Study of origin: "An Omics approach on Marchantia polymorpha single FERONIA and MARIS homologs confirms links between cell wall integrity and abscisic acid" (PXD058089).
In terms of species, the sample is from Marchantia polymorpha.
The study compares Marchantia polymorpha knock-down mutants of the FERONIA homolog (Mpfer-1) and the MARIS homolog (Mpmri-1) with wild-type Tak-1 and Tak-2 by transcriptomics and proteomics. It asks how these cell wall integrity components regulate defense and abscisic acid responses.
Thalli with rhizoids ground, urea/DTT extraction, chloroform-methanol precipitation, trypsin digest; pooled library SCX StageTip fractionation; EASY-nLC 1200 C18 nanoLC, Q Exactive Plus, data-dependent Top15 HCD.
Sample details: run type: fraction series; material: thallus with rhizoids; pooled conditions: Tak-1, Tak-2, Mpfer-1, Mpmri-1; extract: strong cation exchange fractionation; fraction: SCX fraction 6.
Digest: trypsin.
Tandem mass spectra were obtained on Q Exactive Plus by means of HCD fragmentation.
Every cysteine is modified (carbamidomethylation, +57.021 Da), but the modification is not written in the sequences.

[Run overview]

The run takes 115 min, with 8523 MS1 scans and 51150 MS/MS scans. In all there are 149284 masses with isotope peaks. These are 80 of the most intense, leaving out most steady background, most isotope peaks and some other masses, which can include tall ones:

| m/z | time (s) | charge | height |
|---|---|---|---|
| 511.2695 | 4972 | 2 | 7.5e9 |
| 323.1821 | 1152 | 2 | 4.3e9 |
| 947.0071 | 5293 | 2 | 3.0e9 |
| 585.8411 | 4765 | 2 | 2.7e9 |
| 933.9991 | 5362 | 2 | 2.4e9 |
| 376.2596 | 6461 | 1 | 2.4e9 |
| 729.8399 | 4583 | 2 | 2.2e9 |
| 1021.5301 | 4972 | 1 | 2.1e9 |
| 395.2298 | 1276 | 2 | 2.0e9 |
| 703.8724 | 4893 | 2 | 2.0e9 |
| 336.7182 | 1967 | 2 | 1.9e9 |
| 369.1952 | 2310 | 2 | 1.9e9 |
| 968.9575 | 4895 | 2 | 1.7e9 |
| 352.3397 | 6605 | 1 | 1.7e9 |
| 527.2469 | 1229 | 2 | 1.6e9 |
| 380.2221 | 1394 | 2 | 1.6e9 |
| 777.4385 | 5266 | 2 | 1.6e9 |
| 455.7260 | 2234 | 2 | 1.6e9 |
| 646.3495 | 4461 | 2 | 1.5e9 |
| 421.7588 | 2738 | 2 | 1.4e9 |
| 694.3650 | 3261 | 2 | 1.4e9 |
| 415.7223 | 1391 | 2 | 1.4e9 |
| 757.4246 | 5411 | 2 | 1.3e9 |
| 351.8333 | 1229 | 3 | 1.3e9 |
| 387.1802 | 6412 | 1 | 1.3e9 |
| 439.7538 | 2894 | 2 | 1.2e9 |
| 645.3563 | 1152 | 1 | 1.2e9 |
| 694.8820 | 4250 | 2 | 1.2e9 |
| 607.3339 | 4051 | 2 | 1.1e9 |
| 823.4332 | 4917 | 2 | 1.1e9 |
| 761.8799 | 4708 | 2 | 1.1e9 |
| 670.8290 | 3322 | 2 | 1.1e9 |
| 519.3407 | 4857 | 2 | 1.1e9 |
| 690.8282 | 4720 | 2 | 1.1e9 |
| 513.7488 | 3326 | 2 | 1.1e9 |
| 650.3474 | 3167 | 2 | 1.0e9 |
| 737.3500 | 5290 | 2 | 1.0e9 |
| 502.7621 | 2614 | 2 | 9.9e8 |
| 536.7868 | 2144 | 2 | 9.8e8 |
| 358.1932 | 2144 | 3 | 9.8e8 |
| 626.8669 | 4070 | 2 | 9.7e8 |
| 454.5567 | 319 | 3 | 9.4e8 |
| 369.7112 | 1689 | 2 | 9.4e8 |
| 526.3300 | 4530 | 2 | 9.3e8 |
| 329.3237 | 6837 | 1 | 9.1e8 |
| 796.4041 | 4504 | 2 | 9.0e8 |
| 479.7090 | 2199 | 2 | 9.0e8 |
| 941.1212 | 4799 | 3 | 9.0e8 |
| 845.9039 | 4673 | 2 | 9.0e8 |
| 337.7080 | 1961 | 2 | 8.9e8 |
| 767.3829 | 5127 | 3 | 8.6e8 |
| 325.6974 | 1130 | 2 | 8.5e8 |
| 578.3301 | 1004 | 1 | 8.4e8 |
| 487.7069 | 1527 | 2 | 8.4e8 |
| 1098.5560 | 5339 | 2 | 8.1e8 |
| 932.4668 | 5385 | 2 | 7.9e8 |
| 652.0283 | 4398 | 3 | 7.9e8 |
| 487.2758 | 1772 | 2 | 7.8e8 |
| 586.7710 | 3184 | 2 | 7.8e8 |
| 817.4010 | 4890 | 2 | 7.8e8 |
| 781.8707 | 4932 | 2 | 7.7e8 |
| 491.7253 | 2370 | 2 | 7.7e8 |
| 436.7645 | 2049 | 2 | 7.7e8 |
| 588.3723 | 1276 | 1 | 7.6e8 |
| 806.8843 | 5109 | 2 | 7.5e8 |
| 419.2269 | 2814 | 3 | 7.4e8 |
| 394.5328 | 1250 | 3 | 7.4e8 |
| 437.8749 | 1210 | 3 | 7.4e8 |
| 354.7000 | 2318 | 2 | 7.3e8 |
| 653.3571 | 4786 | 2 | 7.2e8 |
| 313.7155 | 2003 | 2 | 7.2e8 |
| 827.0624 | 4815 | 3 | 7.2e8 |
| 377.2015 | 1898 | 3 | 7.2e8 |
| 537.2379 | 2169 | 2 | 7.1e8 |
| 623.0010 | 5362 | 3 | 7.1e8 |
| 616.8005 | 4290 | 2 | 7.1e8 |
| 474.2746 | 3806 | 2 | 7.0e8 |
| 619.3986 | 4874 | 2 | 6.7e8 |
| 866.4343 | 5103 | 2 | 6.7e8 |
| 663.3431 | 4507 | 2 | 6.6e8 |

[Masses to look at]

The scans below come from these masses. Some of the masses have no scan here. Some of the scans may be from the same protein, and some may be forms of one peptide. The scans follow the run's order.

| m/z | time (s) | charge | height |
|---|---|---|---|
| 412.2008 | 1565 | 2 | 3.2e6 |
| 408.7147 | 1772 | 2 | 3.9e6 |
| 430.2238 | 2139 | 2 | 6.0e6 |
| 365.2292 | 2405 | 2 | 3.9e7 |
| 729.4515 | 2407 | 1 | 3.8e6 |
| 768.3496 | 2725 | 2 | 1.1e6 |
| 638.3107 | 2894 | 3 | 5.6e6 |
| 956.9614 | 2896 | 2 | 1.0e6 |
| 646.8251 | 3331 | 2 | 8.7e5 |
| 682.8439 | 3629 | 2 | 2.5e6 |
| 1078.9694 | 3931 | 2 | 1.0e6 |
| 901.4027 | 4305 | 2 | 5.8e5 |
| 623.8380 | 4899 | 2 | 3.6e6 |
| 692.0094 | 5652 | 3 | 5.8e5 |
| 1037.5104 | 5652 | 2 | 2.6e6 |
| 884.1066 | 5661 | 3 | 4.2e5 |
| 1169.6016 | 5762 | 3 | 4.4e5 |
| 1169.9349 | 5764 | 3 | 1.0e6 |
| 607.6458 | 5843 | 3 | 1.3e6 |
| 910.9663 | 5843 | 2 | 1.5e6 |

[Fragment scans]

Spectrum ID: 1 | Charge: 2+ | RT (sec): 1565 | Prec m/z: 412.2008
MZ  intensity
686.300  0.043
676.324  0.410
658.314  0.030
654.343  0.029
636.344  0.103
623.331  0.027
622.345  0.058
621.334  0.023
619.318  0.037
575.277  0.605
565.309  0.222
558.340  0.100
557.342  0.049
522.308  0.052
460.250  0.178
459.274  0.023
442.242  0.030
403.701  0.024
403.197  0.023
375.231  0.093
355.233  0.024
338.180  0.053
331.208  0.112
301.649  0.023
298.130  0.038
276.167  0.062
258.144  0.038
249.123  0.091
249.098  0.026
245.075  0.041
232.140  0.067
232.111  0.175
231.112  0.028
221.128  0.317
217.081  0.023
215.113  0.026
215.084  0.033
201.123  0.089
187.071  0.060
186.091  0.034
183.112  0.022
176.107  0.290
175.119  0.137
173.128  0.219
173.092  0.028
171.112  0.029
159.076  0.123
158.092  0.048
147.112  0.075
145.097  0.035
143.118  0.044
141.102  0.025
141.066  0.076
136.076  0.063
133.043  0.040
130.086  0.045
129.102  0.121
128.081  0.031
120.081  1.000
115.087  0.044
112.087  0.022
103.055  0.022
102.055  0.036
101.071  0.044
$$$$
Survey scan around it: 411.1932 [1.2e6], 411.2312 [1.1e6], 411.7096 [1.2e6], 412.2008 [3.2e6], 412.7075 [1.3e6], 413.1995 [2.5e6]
Fragment matches: 120.08 (immonium F), 575.28 (y5), 676.32 (y6), 221.13 (a2), 460.25 (y4), 175.12 (y1), 331.21 (y3), 249.12 (b2), 232.14 (y2), 158.09 (y1-NH3), 245.08 (int DE), 102.06 (immonium E), 658.31 (y6-H2O), 442.24 (y4-H2O), 231.11 (b2-H2O), 215.11 (y2-NH3), 403.70 (precursor-H2O²⁺+i), 403.20 (precursor-H2O²⁺), 217.08 (int TD), 112.09 (immonium R-NH3)
Possible peptides:
1) FTDEVGR, 99%
Protein: Pre-mRNA-splicing factor SYF1 (AXG93_2036s1020, A0A176VVV3)

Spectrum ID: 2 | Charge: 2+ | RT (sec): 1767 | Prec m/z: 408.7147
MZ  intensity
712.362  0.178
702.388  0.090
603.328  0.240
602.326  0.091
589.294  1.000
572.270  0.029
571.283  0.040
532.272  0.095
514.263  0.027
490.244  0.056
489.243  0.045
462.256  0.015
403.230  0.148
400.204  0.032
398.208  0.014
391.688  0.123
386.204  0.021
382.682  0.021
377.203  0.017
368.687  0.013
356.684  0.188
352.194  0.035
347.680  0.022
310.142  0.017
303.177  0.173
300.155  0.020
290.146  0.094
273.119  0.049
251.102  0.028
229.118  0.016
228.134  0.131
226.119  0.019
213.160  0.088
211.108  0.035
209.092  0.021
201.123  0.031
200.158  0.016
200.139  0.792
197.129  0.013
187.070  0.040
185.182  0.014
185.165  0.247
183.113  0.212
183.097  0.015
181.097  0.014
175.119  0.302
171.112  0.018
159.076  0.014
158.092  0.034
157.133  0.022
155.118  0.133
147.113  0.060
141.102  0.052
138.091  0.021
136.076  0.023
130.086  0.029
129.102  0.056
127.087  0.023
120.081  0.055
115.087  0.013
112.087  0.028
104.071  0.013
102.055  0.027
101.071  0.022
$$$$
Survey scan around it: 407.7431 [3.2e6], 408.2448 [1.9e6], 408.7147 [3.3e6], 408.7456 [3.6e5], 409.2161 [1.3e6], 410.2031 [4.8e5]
Fragment matches: 589.29 (y5), 200.14 (a2), 175.12 (y1), 403.23 (y3), 228.13 (b2), 532.27 (y4), 290.15 (y2), 273.12 (y2-NH3), 571.28 (y5-H2O), 187.07 (int GE), 211.11 (b2-NH3), 158.09 (y1-NH3), 400.20 (precursor-NH3²⁺), 201.12 (int ID-CO), 572.27 (y5-NH3), 112.09 (immonium R-NH3), 102.06 (immonium E), 514.26 (y4-H2O), 386.20 (y3-NH3), 300.16 (int LGE), 171.11 (int LG), 229.12 (int ID), 159.08 (int GE-CO)
Possible peptides:
1) NLGEIDR, 99%
Protein: Pre-mRNA-splicing factor SYF1 (AXG93_2036s1020, A0A176VVV3)

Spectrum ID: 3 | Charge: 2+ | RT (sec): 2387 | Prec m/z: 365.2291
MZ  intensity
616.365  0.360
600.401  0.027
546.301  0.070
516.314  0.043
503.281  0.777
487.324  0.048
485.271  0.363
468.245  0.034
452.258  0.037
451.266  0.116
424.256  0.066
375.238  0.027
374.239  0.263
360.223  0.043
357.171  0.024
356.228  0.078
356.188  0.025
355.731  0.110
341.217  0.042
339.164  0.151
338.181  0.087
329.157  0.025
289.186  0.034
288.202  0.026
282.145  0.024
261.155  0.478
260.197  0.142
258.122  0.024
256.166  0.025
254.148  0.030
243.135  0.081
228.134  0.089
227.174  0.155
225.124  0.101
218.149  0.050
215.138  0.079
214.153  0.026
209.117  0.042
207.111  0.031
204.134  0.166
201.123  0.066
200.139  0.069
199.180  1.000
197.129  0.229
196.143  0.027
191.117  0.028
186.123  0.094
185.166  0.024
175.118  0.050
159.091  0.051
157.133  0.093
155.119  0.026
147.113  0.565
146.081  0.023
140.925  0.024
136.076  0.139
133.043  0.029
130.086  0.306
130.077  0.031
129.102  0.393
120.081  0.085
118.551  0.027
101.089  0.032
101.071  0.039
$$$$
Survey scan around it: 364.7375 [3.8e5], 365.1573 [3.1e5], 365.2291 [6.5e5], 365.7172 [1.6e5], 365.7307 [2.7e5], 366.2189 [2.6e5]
Fragment matches: 199.18 (a2), 503.28 (y5), 147.11 (y1), 261.16 (y3), 129.10 (y1-H2O), 485.27 (y5-H2O), 616.37 (y6), 130.09 (y1-NH3), 374.24 (y4), 204.13 (y2), 227.17 (b2), 225.12 (int IE-H2O), 186.12 (y2-H2O), 228.13 (int LGG), 243.14 (int IE), 215.14 (int IE-CO), 356.23 (y4-H2O)
Possible peptides:
1) LIELGGK, 99%
Protein: DJ-1/PfpI domain-containing protein (AXG93_2841s1030, A0A176WR29)

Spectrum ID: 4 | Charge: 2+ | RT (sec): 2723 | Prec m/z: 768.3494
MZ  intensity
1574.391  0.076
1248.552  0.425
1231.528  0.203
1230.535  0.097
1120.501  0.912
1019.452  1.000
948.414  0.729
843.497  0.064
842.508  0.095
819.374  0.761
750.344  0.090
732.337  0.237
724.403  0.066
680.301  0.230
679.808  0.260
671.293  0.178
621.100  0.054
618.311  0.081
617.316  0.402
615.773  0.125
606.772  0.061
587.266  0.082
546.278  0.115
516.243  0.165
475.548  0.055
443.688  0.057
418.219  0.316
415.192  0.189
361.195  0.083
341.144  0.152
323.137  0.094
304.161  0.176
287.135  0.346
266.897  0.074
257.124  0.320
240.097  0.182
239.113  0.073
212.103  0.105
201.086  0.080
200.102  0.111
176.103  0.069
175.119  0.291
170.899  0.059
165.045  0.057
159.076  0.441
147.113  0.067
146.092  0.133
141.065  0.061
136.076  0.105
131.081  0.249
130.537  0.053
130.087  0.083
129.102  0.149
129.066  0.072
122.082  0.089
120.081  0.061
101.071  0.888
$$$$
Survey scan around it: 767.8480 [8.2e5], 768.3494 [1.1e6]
Fragment matches: 1019.45 (y9), 1120.50 (y10), 101.07 (immonium Q), 819.37 (y7), 948.41 (y8), 159.08 (b2), 1248.55 (y11), 617.32 (y5), 287.14 (b3), 257.12 (int QQ), 418.22 (y3), 175.12 (y1), 679.81 (y12-H2O²⁺), 131.08 (a2), 732.34 (y6), 680.30 (y12-NH3²⁺), 1231.53 (y11-NH3), 415.19 (b4), 516.24 (b5), 615.77 (y11-H2O²⁺), 546.28 (y4), 200.10 (int AQ), 361.20 (y2), 201.09 (int AE), 141.07 (b2-H2O)
Possible peptides:
1) SAQQTAESDAQGWR isolated at M+1, 99%
Protein: CAF17 C-terminal domain-containing protein (AXG93_3822s1140, A0A176WJW9)

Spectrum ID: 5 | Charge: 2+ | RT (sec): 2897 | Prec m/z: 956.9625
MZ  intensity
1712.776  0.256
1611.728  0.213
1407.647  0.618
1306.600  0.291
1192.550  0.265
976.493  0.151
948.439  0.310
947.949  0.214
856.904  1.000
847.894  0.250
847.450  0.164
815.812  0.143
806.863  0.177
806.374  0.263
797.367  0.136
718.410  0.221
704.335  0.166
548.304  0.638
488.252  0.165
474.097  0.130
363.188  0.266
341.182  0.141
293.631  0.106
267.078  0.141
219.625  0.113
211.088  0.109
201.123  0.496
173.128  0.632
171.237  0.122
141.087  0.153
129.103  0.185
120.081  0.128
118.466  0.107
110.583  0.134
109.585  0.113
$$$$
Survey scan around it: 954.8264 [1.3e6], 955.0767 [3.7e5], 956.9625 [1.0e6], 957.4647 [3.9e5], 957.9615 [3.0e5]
Fragment matches: 856.90 (y16²⁺), 548.30 (y5), 173.13 (a2), 1407.65 (y13), 201.12 (b2), 948.44 (precursor-NH3²⁺), 1306.60 (y12), 363.19 (y3), 1192.55 (y11), 806.37 (y15²⁺), 1712.78 (y16), 847.89 (y16-H2O²⁺), 718.41 (y7), 947.95 (precursor-H2O²⁺), 1611.73 (y15), 129.10 (y1-H2O), 704.34 (y13²⁺), 488.25 (b5-H2O), 847.45 (y8), 976.49 (y9), 341.18 (b4-H2O), 797.37 (y15-H2O²⁺), 120.08 (immonium F)
Possible peptides:
1) TVTGFTNSEEEAVGKTDK, 99%
Protein: DJ-1/PfpI domain-containing protein (AXG93_2841s1030, A0A176WR29)

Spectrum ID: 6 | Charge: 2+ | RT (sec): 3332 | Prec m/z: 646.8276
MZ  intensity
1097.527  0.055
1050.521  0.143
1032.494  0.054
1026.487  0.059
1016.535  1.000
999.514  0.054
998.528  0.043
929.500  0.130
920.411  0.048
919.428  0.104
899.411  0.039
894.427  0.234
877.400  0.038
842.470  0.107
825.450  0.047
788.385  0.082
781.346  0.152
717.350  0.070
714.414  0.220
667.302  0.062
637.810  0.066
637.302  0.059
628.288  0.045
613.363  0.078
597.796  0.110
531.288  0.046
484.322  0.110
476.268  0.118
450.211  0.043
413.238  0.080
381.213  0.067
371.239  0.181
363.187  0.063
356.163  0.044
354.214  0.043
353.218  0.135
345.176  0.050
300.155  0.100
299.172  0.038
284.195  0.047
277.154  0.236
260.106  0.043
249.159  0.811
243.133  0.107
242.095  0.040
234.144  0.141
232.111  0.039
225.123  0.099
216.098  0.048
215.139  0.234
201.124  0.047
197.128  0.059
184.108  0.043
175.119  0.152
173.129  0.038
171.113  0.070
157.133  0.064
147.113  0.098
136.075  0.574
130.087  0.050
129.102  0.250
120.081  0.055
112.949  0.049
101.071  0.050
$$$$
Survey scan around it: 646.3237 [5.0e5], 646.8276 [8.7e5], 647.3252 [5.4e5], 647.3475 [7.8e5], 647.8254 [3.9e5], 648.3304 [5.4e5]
Fragment matches: 136.08 (immonium Y), 129.10 (y1-H2O), 215.14 (a2), 894.43 (y7), 781.35 (y6), 1050.52 (y9), 243.13 (b2), 300.16 (b3), 225.12 (b2-H2O), 147.11 (y1), 381.21 (b4-H2O), 667.30 (y5), 130.09 (y1-NH3), 877.40 (y7-NH3)
Possible peptides:
1) ELGVLNNENYK, 99%
Protein: protein-serine/threonine phosphatase (Mp_1g12650, A0AAF6APF9)
Probable second peptide in the scan: YISSQTELPVR [z=2] - 175.12 (y1), 277.15 (b2), 371.24 (y3), 484.32 (y4), 613.36 (y5), 714.41 (y6), 842.47 (y7), 929.50 (y8), 1016.54 (y9)

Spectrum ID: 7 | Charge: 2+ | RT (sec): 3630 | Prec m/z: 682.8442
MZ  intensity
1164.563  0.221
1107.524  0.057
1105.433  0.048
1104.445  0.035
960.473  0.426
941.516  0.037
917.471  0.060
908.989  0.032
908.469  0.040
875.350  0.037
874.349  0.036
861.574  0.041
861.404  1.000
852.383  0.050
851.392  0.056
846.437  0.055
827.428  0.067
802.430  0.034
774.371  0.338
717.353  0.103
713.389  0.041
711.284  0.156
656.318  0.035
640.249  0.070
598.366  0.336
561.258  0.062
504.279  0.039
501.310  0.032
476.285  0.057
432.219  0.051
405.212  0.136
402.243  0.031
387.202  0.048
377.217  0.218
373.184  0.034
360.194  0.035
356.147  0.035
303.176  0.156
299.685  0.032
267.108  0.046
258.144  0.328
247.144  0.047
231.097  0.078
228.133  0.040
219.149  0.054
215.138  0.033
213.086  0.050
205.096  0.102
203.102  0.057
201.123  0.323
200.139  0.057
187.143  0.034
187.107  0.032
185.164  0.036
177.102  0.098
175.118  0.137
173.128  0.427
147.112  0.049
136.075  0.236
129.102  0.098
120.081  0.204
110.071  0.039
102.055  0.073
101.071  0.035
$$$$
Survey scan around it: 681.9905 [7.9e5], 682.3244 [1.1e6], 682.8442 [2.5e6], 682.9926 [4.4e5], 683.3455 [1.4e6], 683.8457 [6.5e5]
Fragment matches: 861.40 (y8), 173.13 (a2), 960.47 (y9), 774.37 (y7), 258.14 (b3), 201.12 (b2), 1164.56 (y11), 377.22 (a4), 120.08 (immonium F), 303.18 (y2), 175.12 (y1), 405.21 (b4), 717.35 (y6), 205.10 (int GF), 177.10 (int GF-CO), 102.06 (immonium E), 561.26 (y4), 476.29 (a5), 219.15 (int FV-CO), 432.22 (y3), 387.20 (b4-H2O), 247.14 (int FV), 504.28 (b5), 101.07 (immonium Q), 187.11 (int VS)
Possible peptides:
1) SLGFVSGGVEEQR, 99%
Protein: Pre-mRNA-splicing factor SYF1 (AXG93_2036s1020, A0A176VVV3)

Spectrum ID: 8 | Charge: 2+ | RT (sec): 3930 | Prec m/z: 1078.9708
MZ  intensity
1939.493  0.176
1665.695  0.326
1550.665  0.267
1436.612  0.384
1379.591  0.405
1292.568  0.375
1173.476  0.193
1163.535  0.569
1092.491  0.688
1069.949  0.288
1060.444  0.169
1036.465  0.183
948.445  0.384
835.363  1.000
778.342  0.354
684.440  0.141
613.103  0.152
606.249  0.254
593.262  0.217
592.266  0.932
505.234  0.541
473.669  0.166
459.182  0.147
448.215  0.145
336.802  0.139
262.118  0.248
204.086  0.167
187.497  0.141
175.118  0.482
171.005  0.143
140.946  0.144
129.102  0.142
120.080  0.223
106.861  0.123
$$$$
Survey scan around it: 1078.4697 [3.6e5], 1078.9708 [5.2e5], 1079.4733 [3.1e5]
Fragment matches: 835.36 (y8), 592.27 (y6), 1092.49 (y11), 1163.54 (y12), 505.23 (y5), 175.12 (y1), 1379.59 (y14), 948.45 (y9), 1436.61 (y15), 1292.57 (y13), 778.34 (y7), 1665.70 (y17), 1069.95 (precursor-NH3²⁺), 1550.67 (y16), 606.25 (b7), 262.12 (b3), 120.08 (immonium F), 448.22 (y4)
Possible peptides:
1) FGGASADNGSEAGSLGWSGGTDR isolated at M+1, 99%
Protein: CAF17 C-terminal domain-containing protein (AXG93_3822s1140, A0A176WJW9)

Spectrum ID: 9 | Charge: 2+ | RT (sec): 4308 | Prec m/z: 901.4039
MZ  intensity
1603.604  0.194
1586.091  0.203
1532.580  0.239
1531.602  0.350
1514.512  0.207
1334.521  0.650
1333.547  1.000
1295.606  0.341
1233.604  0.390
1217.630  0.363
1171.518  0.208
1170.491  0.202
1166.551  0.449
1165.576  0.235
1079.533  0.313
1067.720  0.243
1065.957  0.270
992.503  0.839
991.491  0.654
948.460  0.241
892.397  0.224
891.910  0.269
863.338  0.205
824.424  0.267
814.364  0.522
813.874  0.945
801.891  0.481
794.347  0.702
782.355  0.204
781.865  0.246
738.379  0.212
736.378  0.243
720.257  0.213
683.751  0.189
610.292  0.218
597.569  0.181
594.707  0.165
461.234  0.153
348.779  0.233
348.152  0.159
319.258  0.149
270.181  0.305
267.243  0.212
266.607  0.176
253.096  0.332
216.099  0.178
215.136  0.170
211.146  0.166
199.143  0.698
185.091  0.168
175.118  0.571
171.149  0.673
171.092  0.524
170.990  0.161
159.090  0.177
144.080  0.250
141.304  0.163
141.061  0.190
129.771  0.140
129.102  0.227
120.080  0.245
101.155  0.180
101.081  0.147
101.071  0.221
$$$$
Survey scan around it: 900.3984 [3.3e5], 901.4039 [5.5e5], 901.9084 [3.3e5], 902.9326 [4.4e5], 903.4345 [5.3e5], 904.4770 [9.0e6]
Fragment matches: none made
Possible peptides: no confident match

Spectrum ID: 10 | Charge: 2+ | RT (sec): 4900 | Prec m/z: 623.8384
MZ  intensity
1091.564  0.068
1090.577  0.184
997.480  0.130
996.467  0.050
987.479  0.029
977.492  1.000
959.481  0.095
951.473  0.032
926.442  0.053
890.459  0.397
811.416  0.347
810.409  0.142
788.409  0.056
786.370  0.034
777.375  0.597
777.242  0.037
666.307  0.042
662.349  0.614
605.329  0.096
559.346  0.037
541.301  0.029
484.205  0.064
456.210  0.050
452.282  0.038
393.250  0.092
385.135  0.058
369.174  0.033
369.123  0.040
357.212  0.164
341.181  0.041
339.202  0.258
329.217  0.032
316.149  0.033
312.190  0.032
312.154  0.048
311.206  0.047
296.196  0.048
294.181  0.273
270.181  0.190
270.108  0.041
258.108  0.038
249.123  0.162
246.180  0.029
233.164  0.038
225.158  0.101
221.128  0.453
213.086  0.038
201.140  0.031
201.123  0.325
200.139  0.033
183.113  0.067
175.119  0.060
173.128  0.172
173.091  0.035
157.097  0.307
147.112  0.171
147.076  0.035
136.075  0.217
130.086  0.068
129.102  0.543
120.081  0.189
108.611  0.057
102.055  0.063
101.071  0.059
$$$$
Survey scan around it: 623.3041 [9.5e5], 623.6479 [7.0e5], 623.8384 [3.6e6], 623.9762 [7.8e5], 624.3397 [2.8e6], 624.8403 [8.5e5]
Fragment matches: 977.49 (y9), 662.35 (y6), 777.38 (y7), 129.10 (a2), 890.46 (y8), 201.12 (int IS), 157.10 (b2), 294.18 (y2), 339.20 (b4-H2O), 270.18 (b3), 120.08 (immonium F), 1090.58 (y10), 173.13 (int IS-CO), 147.11 (y1), 357.21 (b4), 605.33 (y5), 959.48 (y9-H2O), 393.25 (y3), 130.09 (y1-NH3), 183.11 (int IS-H2O), 385.14 (int DGPD), 312.15 (int PDV), 270.11 (int DGP), 213.09 (int PD), 452.28 (b5-H2O), 316.15 (int SLD), 369.17 (int GPDV), 329.22 (a4)
Possible peptides:
1) GVISLDGPDVFK, 99%
Protein: CAF17 C-terminal domain-containing protein (AXG93_3822s1140, A0A176WJW9)

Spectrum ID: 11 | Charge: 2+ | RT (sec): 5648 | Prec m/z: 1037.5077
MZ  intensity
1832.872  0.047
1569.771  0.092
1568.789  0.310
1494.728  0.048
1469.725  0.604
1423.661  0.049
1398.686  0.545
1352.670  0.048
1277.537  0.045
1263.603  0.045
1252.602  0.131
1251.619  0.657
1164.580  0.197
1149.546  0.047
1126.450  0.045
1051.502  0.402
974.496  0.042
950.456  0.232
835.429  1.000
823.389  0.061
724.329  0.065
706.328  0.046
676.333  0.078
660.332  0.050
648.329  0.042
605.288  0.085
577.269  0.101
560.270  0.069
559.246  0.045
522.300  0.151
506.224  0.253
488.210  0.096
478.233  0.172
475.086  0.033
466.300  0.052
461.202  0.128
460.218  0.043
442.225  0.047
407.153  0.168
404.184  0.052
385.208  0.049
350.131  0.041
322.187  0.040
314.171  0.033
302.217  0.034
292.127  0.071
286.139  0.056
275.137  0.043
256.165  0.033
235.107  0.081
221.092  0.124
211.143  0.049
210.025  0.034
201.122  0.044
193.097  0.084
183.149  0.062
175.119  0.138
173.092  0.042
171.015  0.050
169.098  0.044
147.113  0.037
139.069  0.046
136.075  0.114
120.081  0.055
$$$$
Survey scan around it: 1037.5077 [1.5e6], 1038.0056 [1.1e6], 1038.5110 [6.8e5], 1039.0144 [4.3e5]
Fragment matches: 835.43 (y7), 1251.62 (y11), 1469.73 (y13), 1398.69 (y12), 1051.50 (y9), 1568.79 (y14), 506.22 (b5), 950.46 (y8), 1164.58 (y10), 407.15 (b4), 522.30 (y4), 175.12 (y1), 221.09 (b2), 136.08 (immonium Y), 488.21 (b5-H2O), 605.29 (b6), 193.10 (a2), 235.11 (int YA), 676.33 (b7), 292.13 (b3), 823.39 (b8), 286.14 (int ADV), 120.08 (immonium F), 385.21 (int ADVV), 201.12 (int SL), 648.33 (a7), 350.13 (int YAD), 322.19 (y2), 314.17 (int DVV)
Possible peptides:
1) GYADVVAFSLTDPTDTVFR, 99%
Protein: Dirigent protein (MARPO_0072s0041, A0A2R6WN70)

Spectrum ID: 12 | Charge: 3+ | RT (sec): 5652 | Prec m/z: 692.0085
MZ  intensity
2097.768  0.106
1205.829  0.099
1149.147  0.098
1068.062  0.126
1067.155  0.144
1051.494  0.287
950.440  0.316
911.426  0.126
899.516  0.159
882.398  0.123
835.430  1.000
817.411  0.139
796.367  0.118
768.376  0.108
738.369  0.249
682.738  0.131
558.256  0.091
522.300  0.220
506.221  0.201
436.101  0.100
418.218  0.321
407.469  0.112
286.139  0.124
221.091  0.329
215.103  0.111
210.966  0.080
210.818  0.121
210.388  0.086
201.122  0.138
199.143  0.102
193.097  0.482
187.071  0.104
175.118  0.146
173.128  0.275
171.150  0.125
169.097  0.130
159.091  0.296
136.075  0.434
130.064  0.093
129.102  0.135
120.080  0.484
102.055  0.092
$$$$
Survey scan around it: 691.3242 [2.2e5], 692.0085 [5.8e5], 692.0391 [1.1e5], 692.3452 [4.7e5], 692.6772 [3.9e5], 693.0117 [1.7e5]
The same neutral mass as scan 11, in a different charge state and at about the same time. The peaks in common include scan 11's b2, b5, y1, y4, y7, y8 and y9.
Fragment matches: 835.43 (y7), 120.08 (immonium F), 193.10 (a2), 136.08 (immonium Y), 221.09 (b2), 418.22 (y7²⁺), 950.44 (y8), 1051.49 (y9), 173.13 (int SL-CO), 738.37 (y6), 522.30 (y4), 506.22 (b5), 175.12 (y1), 817.41 (y7-H2O), 201.12 (int SL), 171.15 (int VV-CO), 286.14 (int ADV), 215.10 (int DV), 187.07 (int AD), 199.14 (int VV)
Possible peptides:
1) GYADVVAFSLTDPTDTVFR, 90%
Protein: Dirigent protein (MARPO_0072s0041, A0A2R6WN70)

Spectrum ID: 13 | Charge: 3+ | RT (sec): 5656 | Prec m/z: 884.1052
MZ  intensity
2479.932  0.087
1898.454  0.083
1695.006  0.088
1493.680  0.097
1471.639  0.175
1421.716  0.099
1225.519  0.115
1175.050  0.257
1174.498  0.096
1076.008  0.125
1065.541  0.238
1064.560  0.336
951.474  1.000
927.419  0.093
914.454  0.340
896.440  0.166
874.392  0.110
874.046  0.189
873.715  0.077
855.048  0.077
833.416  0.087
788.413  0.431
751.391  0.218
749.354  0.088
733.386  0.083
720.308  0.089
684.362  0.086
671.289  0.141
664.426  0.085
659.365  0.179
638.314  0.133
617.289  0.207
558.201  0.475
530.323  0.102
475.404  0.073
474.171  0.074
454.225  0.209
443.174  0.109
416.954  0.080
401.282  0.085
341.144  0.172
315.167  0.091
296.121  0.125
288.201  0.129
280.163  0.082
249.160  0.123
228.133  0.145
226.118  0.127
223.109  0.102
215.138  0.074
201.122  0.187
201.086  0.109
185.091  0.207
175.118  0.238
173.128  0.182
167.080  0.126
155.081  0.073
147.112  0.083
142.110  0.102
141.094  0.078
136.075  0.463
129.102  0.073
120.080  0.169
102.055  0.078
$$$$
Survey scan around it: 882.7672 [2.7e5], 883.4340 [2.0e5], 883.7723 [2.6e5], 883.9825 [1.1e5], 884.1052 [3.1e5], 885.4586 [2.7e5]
Fragment matches: 951.47 (y7), 558.20 (int PSEED), 136.08 (immonium Y), 788.41 (y6), 914.45 (b8), 1064.56 (y8), 175.12 (y1), 751.39 (b7), 454.23 (int IPQD), 617.29 (int PQDLY), 185.09 (b2), 201.12 (int SI), 173.13 (int SI-CO), 659.37 (y5), 1471.64 (b13), 341.14 (int PQD), 896.44 (b8-H2O), 671.29 (int PSEEDL), 638.31 (b6), 288.20 (y2), 226.12 (int PQ), 167.08 (b2-H2O), 443.17 (int PSEE), 530.32 (y4), 1421.72 (y11), 401.28 (y3), 733.39 (b7-H2O), 280.16 (b3-H2O), 102.06 (immonium E)
Possible peptides:
1) PSIPQDLYPSEEDLLYEEEILR isolated at M+2, 99%
Protein: Pre-mRNA-splicing factor SYF1 (AXG93_2036s1020, A0A176VVV3)

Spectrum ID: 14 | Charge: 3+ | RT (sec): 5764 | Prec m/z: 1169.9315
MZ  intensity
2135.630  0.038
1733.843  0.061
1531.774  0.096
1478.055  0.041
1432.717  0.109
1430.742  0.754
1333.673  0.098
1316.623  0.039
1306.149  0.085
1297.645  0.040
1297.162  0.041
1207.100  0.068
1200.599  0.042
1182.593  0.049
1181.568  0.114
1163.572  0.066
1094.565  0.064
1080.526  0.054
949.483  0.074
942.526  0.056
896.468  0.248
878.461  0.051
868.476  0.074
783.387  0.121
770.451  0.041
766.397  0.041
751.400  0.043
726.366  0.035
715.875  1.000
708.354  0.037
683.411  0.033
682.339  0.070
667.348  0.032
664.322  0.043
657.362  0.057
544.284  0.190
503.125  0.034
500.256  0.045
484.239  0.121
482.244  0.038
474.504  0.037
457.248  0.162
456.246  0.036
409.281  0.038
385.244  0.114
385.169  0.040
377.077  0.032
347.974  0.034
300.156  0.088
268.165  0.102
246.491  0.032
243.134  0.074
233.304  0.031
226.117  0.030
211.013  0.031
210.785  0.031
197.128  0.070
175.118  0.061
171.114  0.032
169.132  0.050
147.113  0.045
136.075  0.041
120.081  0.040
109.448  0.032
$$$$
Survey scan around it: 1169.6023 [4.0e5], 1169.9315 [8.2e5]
Fragment matches: 715.88 (y13²⁺), 1430.74 (y13), 896.47 (b9), 544.28 (y5), 457.25 (y4), 484.24 (int PESAV), 385.24 (int ALLS), 268.17 (int GIP), 1333.67 (y12), 1531.77 (y14), 300.16 (b3), 1306.15 (y25²⁺), 243.13 (b2), 868.48 (a9), 197.13 (int VP), 1207.10 (y23²⁺), 1094.57 (b11), 1733.84 (y16), 175.12 (y1), 657.36 (y6), 942.53 (y9), 878.46 (b9-H2O), 169.13 (int VP-CO), 136.08 (immonium Y), 766.40 (y14²⁺), 1297.16 (y25-H2O²⁺), 770.45 (y7), 1297.65 (y25-NH3²⁺), 385.17 (int PESA), 708.35 (b7-H2O), 726.37 (b7), 667.35 (y12²⁺), 171.11 (int GI), 226.12 (int PQ)
Possible peptides:
1) LEGIPESAVPTPSPTTPVAMTPPMYTALLSPQGR isolated at M+1, 90%
Protein: CAF17 C-terminal domain-containing protein (AXG93_3822s1140, A0A176WJW9)

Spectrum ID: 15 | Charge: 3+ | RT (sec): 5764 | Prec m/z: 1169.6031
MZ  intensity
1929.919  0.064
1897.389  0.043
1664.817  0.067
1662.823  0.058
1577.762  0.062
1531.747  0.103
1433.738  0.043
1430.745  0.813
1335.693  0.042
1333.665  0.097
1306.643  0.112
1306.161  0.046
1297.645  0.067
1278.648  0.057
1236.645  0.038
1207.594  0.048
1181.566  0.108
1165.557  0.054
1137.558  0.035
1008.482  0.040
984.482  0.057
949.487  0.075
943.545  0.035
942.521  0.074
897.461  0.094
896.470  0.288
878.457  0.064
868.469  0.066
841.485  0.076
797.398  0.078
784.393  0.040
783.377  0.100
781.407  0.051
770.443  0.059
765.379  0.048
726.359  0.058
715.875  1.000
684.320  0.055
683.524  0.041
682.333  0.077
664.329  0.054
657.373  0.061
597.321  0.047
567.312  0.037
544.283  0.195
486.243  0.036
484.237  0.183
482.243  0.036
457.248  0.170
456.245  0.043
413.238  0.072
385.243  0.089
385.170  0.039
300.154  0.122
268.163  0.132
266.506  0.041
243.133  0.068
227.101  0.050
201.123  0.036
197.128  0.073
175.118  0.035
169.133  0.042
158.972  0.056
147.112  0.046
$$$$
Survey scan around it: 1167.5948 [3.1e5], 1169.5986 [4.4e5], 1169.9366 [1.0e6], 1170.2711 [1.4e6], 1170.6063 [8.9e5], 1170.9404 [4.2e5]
Fragment matches: 715.88 (y13²⁺), 1430.75 (y13), 896.47 (b9), 544.28 (y5), 484.24 (int PESAV), 457.25 (y4), 268.16 (int GIP), 300.15 (b3), 385.24 (a4), 797.40 (b8), 841.49 (y8), 942.52 (y9), 197.13 (int VP), 413.24 (b4), 243.13 (b2), 1297.65 (y25-NH3²⁺), 868.47 (a9), 878.46 (b9-H2O), 657.37 (y6), 770.44 (y7), 726.36 (b7), 1662.82 (y15), 1278.65 (b13), 227.10 (int PE), 1306.16 (y25²⁺), 169.13 (int VP-CO), 385.17 (int PESA), 1236.65 (y11), 567.31 (int PTTPVA), 201.12 (int LS), 175.12 (y1)
Possible peptides:
1) LEGIPESAVPTPSPTTPVAMTPPMYTALLSPQGR, 99%
Protein: CAF17 C-terminal domain-containing protein (AXG93_3822s1140, A0A176WJW9)

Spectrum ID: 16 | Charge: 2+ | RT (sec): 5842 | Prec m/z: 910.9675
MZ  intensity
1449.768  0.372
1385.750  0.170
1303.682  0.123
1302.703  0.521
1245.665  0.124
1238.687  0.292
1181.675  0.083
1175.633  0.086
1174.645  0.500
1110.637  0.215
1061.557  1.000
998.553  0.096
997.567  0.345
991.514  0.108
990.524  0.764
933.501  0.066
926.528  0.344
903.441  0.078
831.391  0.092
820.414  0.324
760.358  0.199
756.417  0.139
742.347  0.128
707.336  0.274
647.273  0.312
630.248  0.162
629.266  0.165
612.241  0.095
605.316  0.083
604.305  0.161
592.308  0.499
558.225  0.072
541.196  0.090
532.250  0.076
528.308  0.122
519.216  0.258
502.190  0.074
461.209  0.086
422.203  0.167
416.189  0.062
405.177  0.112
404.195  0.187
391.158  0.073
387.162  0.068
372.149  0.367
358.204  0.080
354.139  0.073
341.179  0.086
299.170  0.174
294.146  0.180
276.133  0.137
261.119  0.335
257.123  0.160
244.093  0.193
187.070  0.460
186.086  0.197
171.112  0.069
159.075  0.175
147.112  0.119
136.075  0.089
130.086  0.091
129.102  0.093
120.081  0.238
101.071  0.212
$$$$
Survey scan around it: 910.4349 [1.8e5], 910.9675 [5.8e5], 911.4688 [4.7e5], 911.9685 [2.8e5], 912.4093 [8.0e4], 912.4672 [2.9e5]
Fragment matches: 1061.56 (y10), 990.52 (y9), 1302.70 (y13), 1174.65 (y11), 592.31 (y5), 187.07 (b2), 1449.77 (y14), 372.15 (b4), 997.57 (y10-CH4SO), 926.53 (y9-CH4SO), 820.41 (y7), 647.27 (b7), 707.34 (y6), 519.22 (b5), 120.08 (immonium F), 101.07 (immonium Q), 760.36 (b8), 186.09 (int GQ), 244.09 (b3), 404.20 (y3-H2O), 294.15 (y2), 159.08 (a2), 299.17 (int GLQ), 422.20 (y3), 629.27 (b7-H2O), 630.25 (b7-NH3), 257.12 (int AGQ), 756.42 (y7-CH4SO), 276.13 (y2-H2O), 742.35 (b8-H2O), 528.31 (y5-CH4SO), 147.11 (y1), 405.18 (y3-NH3), 129.10 (y1-H2O), 831.39 (b9), 130.09 (y1-NH3), 1181.68 (y12-CH4SO), 358.20 (y3-CH4SO), 502.19 (b5-NH3), 354.14 (b4-H2O), 558.23 (b6-H2O), 171.11 (int GL), 933.50 (y8)
Possible peptides:
1) DAGQFGAIAGLLDGLQM(+15.99)K, 99%
Protein: FAS1 domain-containing protein (Mp_1g16270, A0AAF6AQS1)

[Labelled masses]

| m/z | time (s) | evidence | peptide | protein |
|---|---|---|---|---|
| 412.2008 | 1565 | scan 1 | FTDEVGR | Pre-mRNA-splicing factor SYF1 (A0A176VVV3) |
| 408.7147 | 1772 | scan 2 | NLGEIDR | Pre-mRNA-splicing factor SYF1 (A0A176VVV3) |
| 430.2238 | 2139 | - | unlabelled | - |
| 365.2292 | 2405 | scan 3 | LIELGGK | DJ-1/PfpI domain-containing protein (A0A176WR29) |
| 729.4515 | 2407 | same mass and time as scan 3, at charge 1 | LIELGGK | DJ-1/PfpI domain-containing protein (A0A176WR29) |
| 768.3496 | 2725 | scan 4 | SAQQTAESDAQGWR isolated at M+1 | CAF17 C-terminal domain-containing protein (A0A176WJW9) |
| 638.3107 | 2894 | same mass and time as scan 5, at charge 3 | TVTGFTNSEEEAVGKTDK | DJ-1/PfpI domain-containing protein (A0A176WR29) |
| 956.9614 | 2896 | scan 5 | TVTGFTNSEEEAVGKTDK | DJ-1/PfpI domain-containing protein (A0A176WR29) |
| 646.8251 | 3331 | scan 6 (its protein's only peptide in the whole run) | ELGVLNNENYK | protein-serine/threonine phosphatase (A0AAF6APF9) (rests on one peptide) |
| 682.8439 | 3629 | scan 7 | SLGFVSGGVEEQR | Pre-mRNA-splicing factor SYF1 (A0A176VVV3) |
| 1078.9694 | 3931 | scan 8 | FGGASADNGSEAGSLGWSGGTDR isolated at M+1 | CAF17 C-terminal domain-containing protein (A0A176WJW9) |
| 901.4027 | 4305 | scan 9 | unlabelled | - |
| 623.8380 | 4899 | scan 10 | GVISLDGPDVFK | CAF17 C-terminal domain-containing protein (A0A176WJW9) |
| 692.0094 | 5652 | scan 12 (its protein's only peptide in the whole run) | GYADVVAFSLTDPTDTVFR | Dirigent protein (A0A2R6WN70) (rests on one peptide) |
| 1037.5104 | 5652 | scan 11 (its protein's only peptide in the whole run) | GYADVVAFSLTDPTDTVFR | Dirigent protein (A0A2R6WN70) (rests on one peptide) |
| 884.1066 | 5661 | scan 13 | PSIPQDLYPSEEDLLYEEEILR isolated at M+2 | Pre-mRNA-splicing factor SYF1 (A0A176VVV3) |
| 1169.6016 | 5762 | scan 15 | LEGIPESAVPTPSPTTPVAMTPPMYTALLSPQGR | CAF17 C-terminal domain-containing protein (A0A176WJW9) |
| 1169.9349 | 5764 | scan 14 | LEGIPESAVPTPSPTTPVAMTPPMYTALLSPQGR isolated at M+1 | CAF17 C-terminal domain-containing protein (A0A176WJW9) |
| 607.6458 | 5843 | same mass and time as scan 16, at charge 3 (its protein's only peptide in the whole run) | DAGQFGAIAGLLDGLQM(+15.99)K | FAS1 domain-containing protein (A0AAF6AQS1) (rests on one peptide) |
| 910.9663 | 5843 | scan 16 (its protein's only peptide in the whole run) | DAGQFGAIAGLLDGLQM(+15.99)K | FAS1 domain-containing protein (A0AAF6AQS1) (rests on one peptide) |

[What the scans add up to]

- Scans 1, 2, 7 and 13: 4 peptides of Pre-mRNA-splicing factor SYF1 (AXG93_2036s1020, A0A176VVV3). These scans cover residues 2-23, 245-251, 714-720 and 829-841 of its 920 residues.
- Scans 3 and 5: 2 peptides of DJ-1/PfpI domain-containing protein (AXG93_2841s1030, A0A176WR29). These scans cover residues 159-176 and 185-191 of its 229 residues.
- Scans 4, 8, 10, 14 and 15: 4 peptides of CAF17 C-terminal domain-containing protein (AXG93_3822s1140, A0A176WJW9). These scans cover residues 114-125, 138-171 and 262-298 of its 488 residues.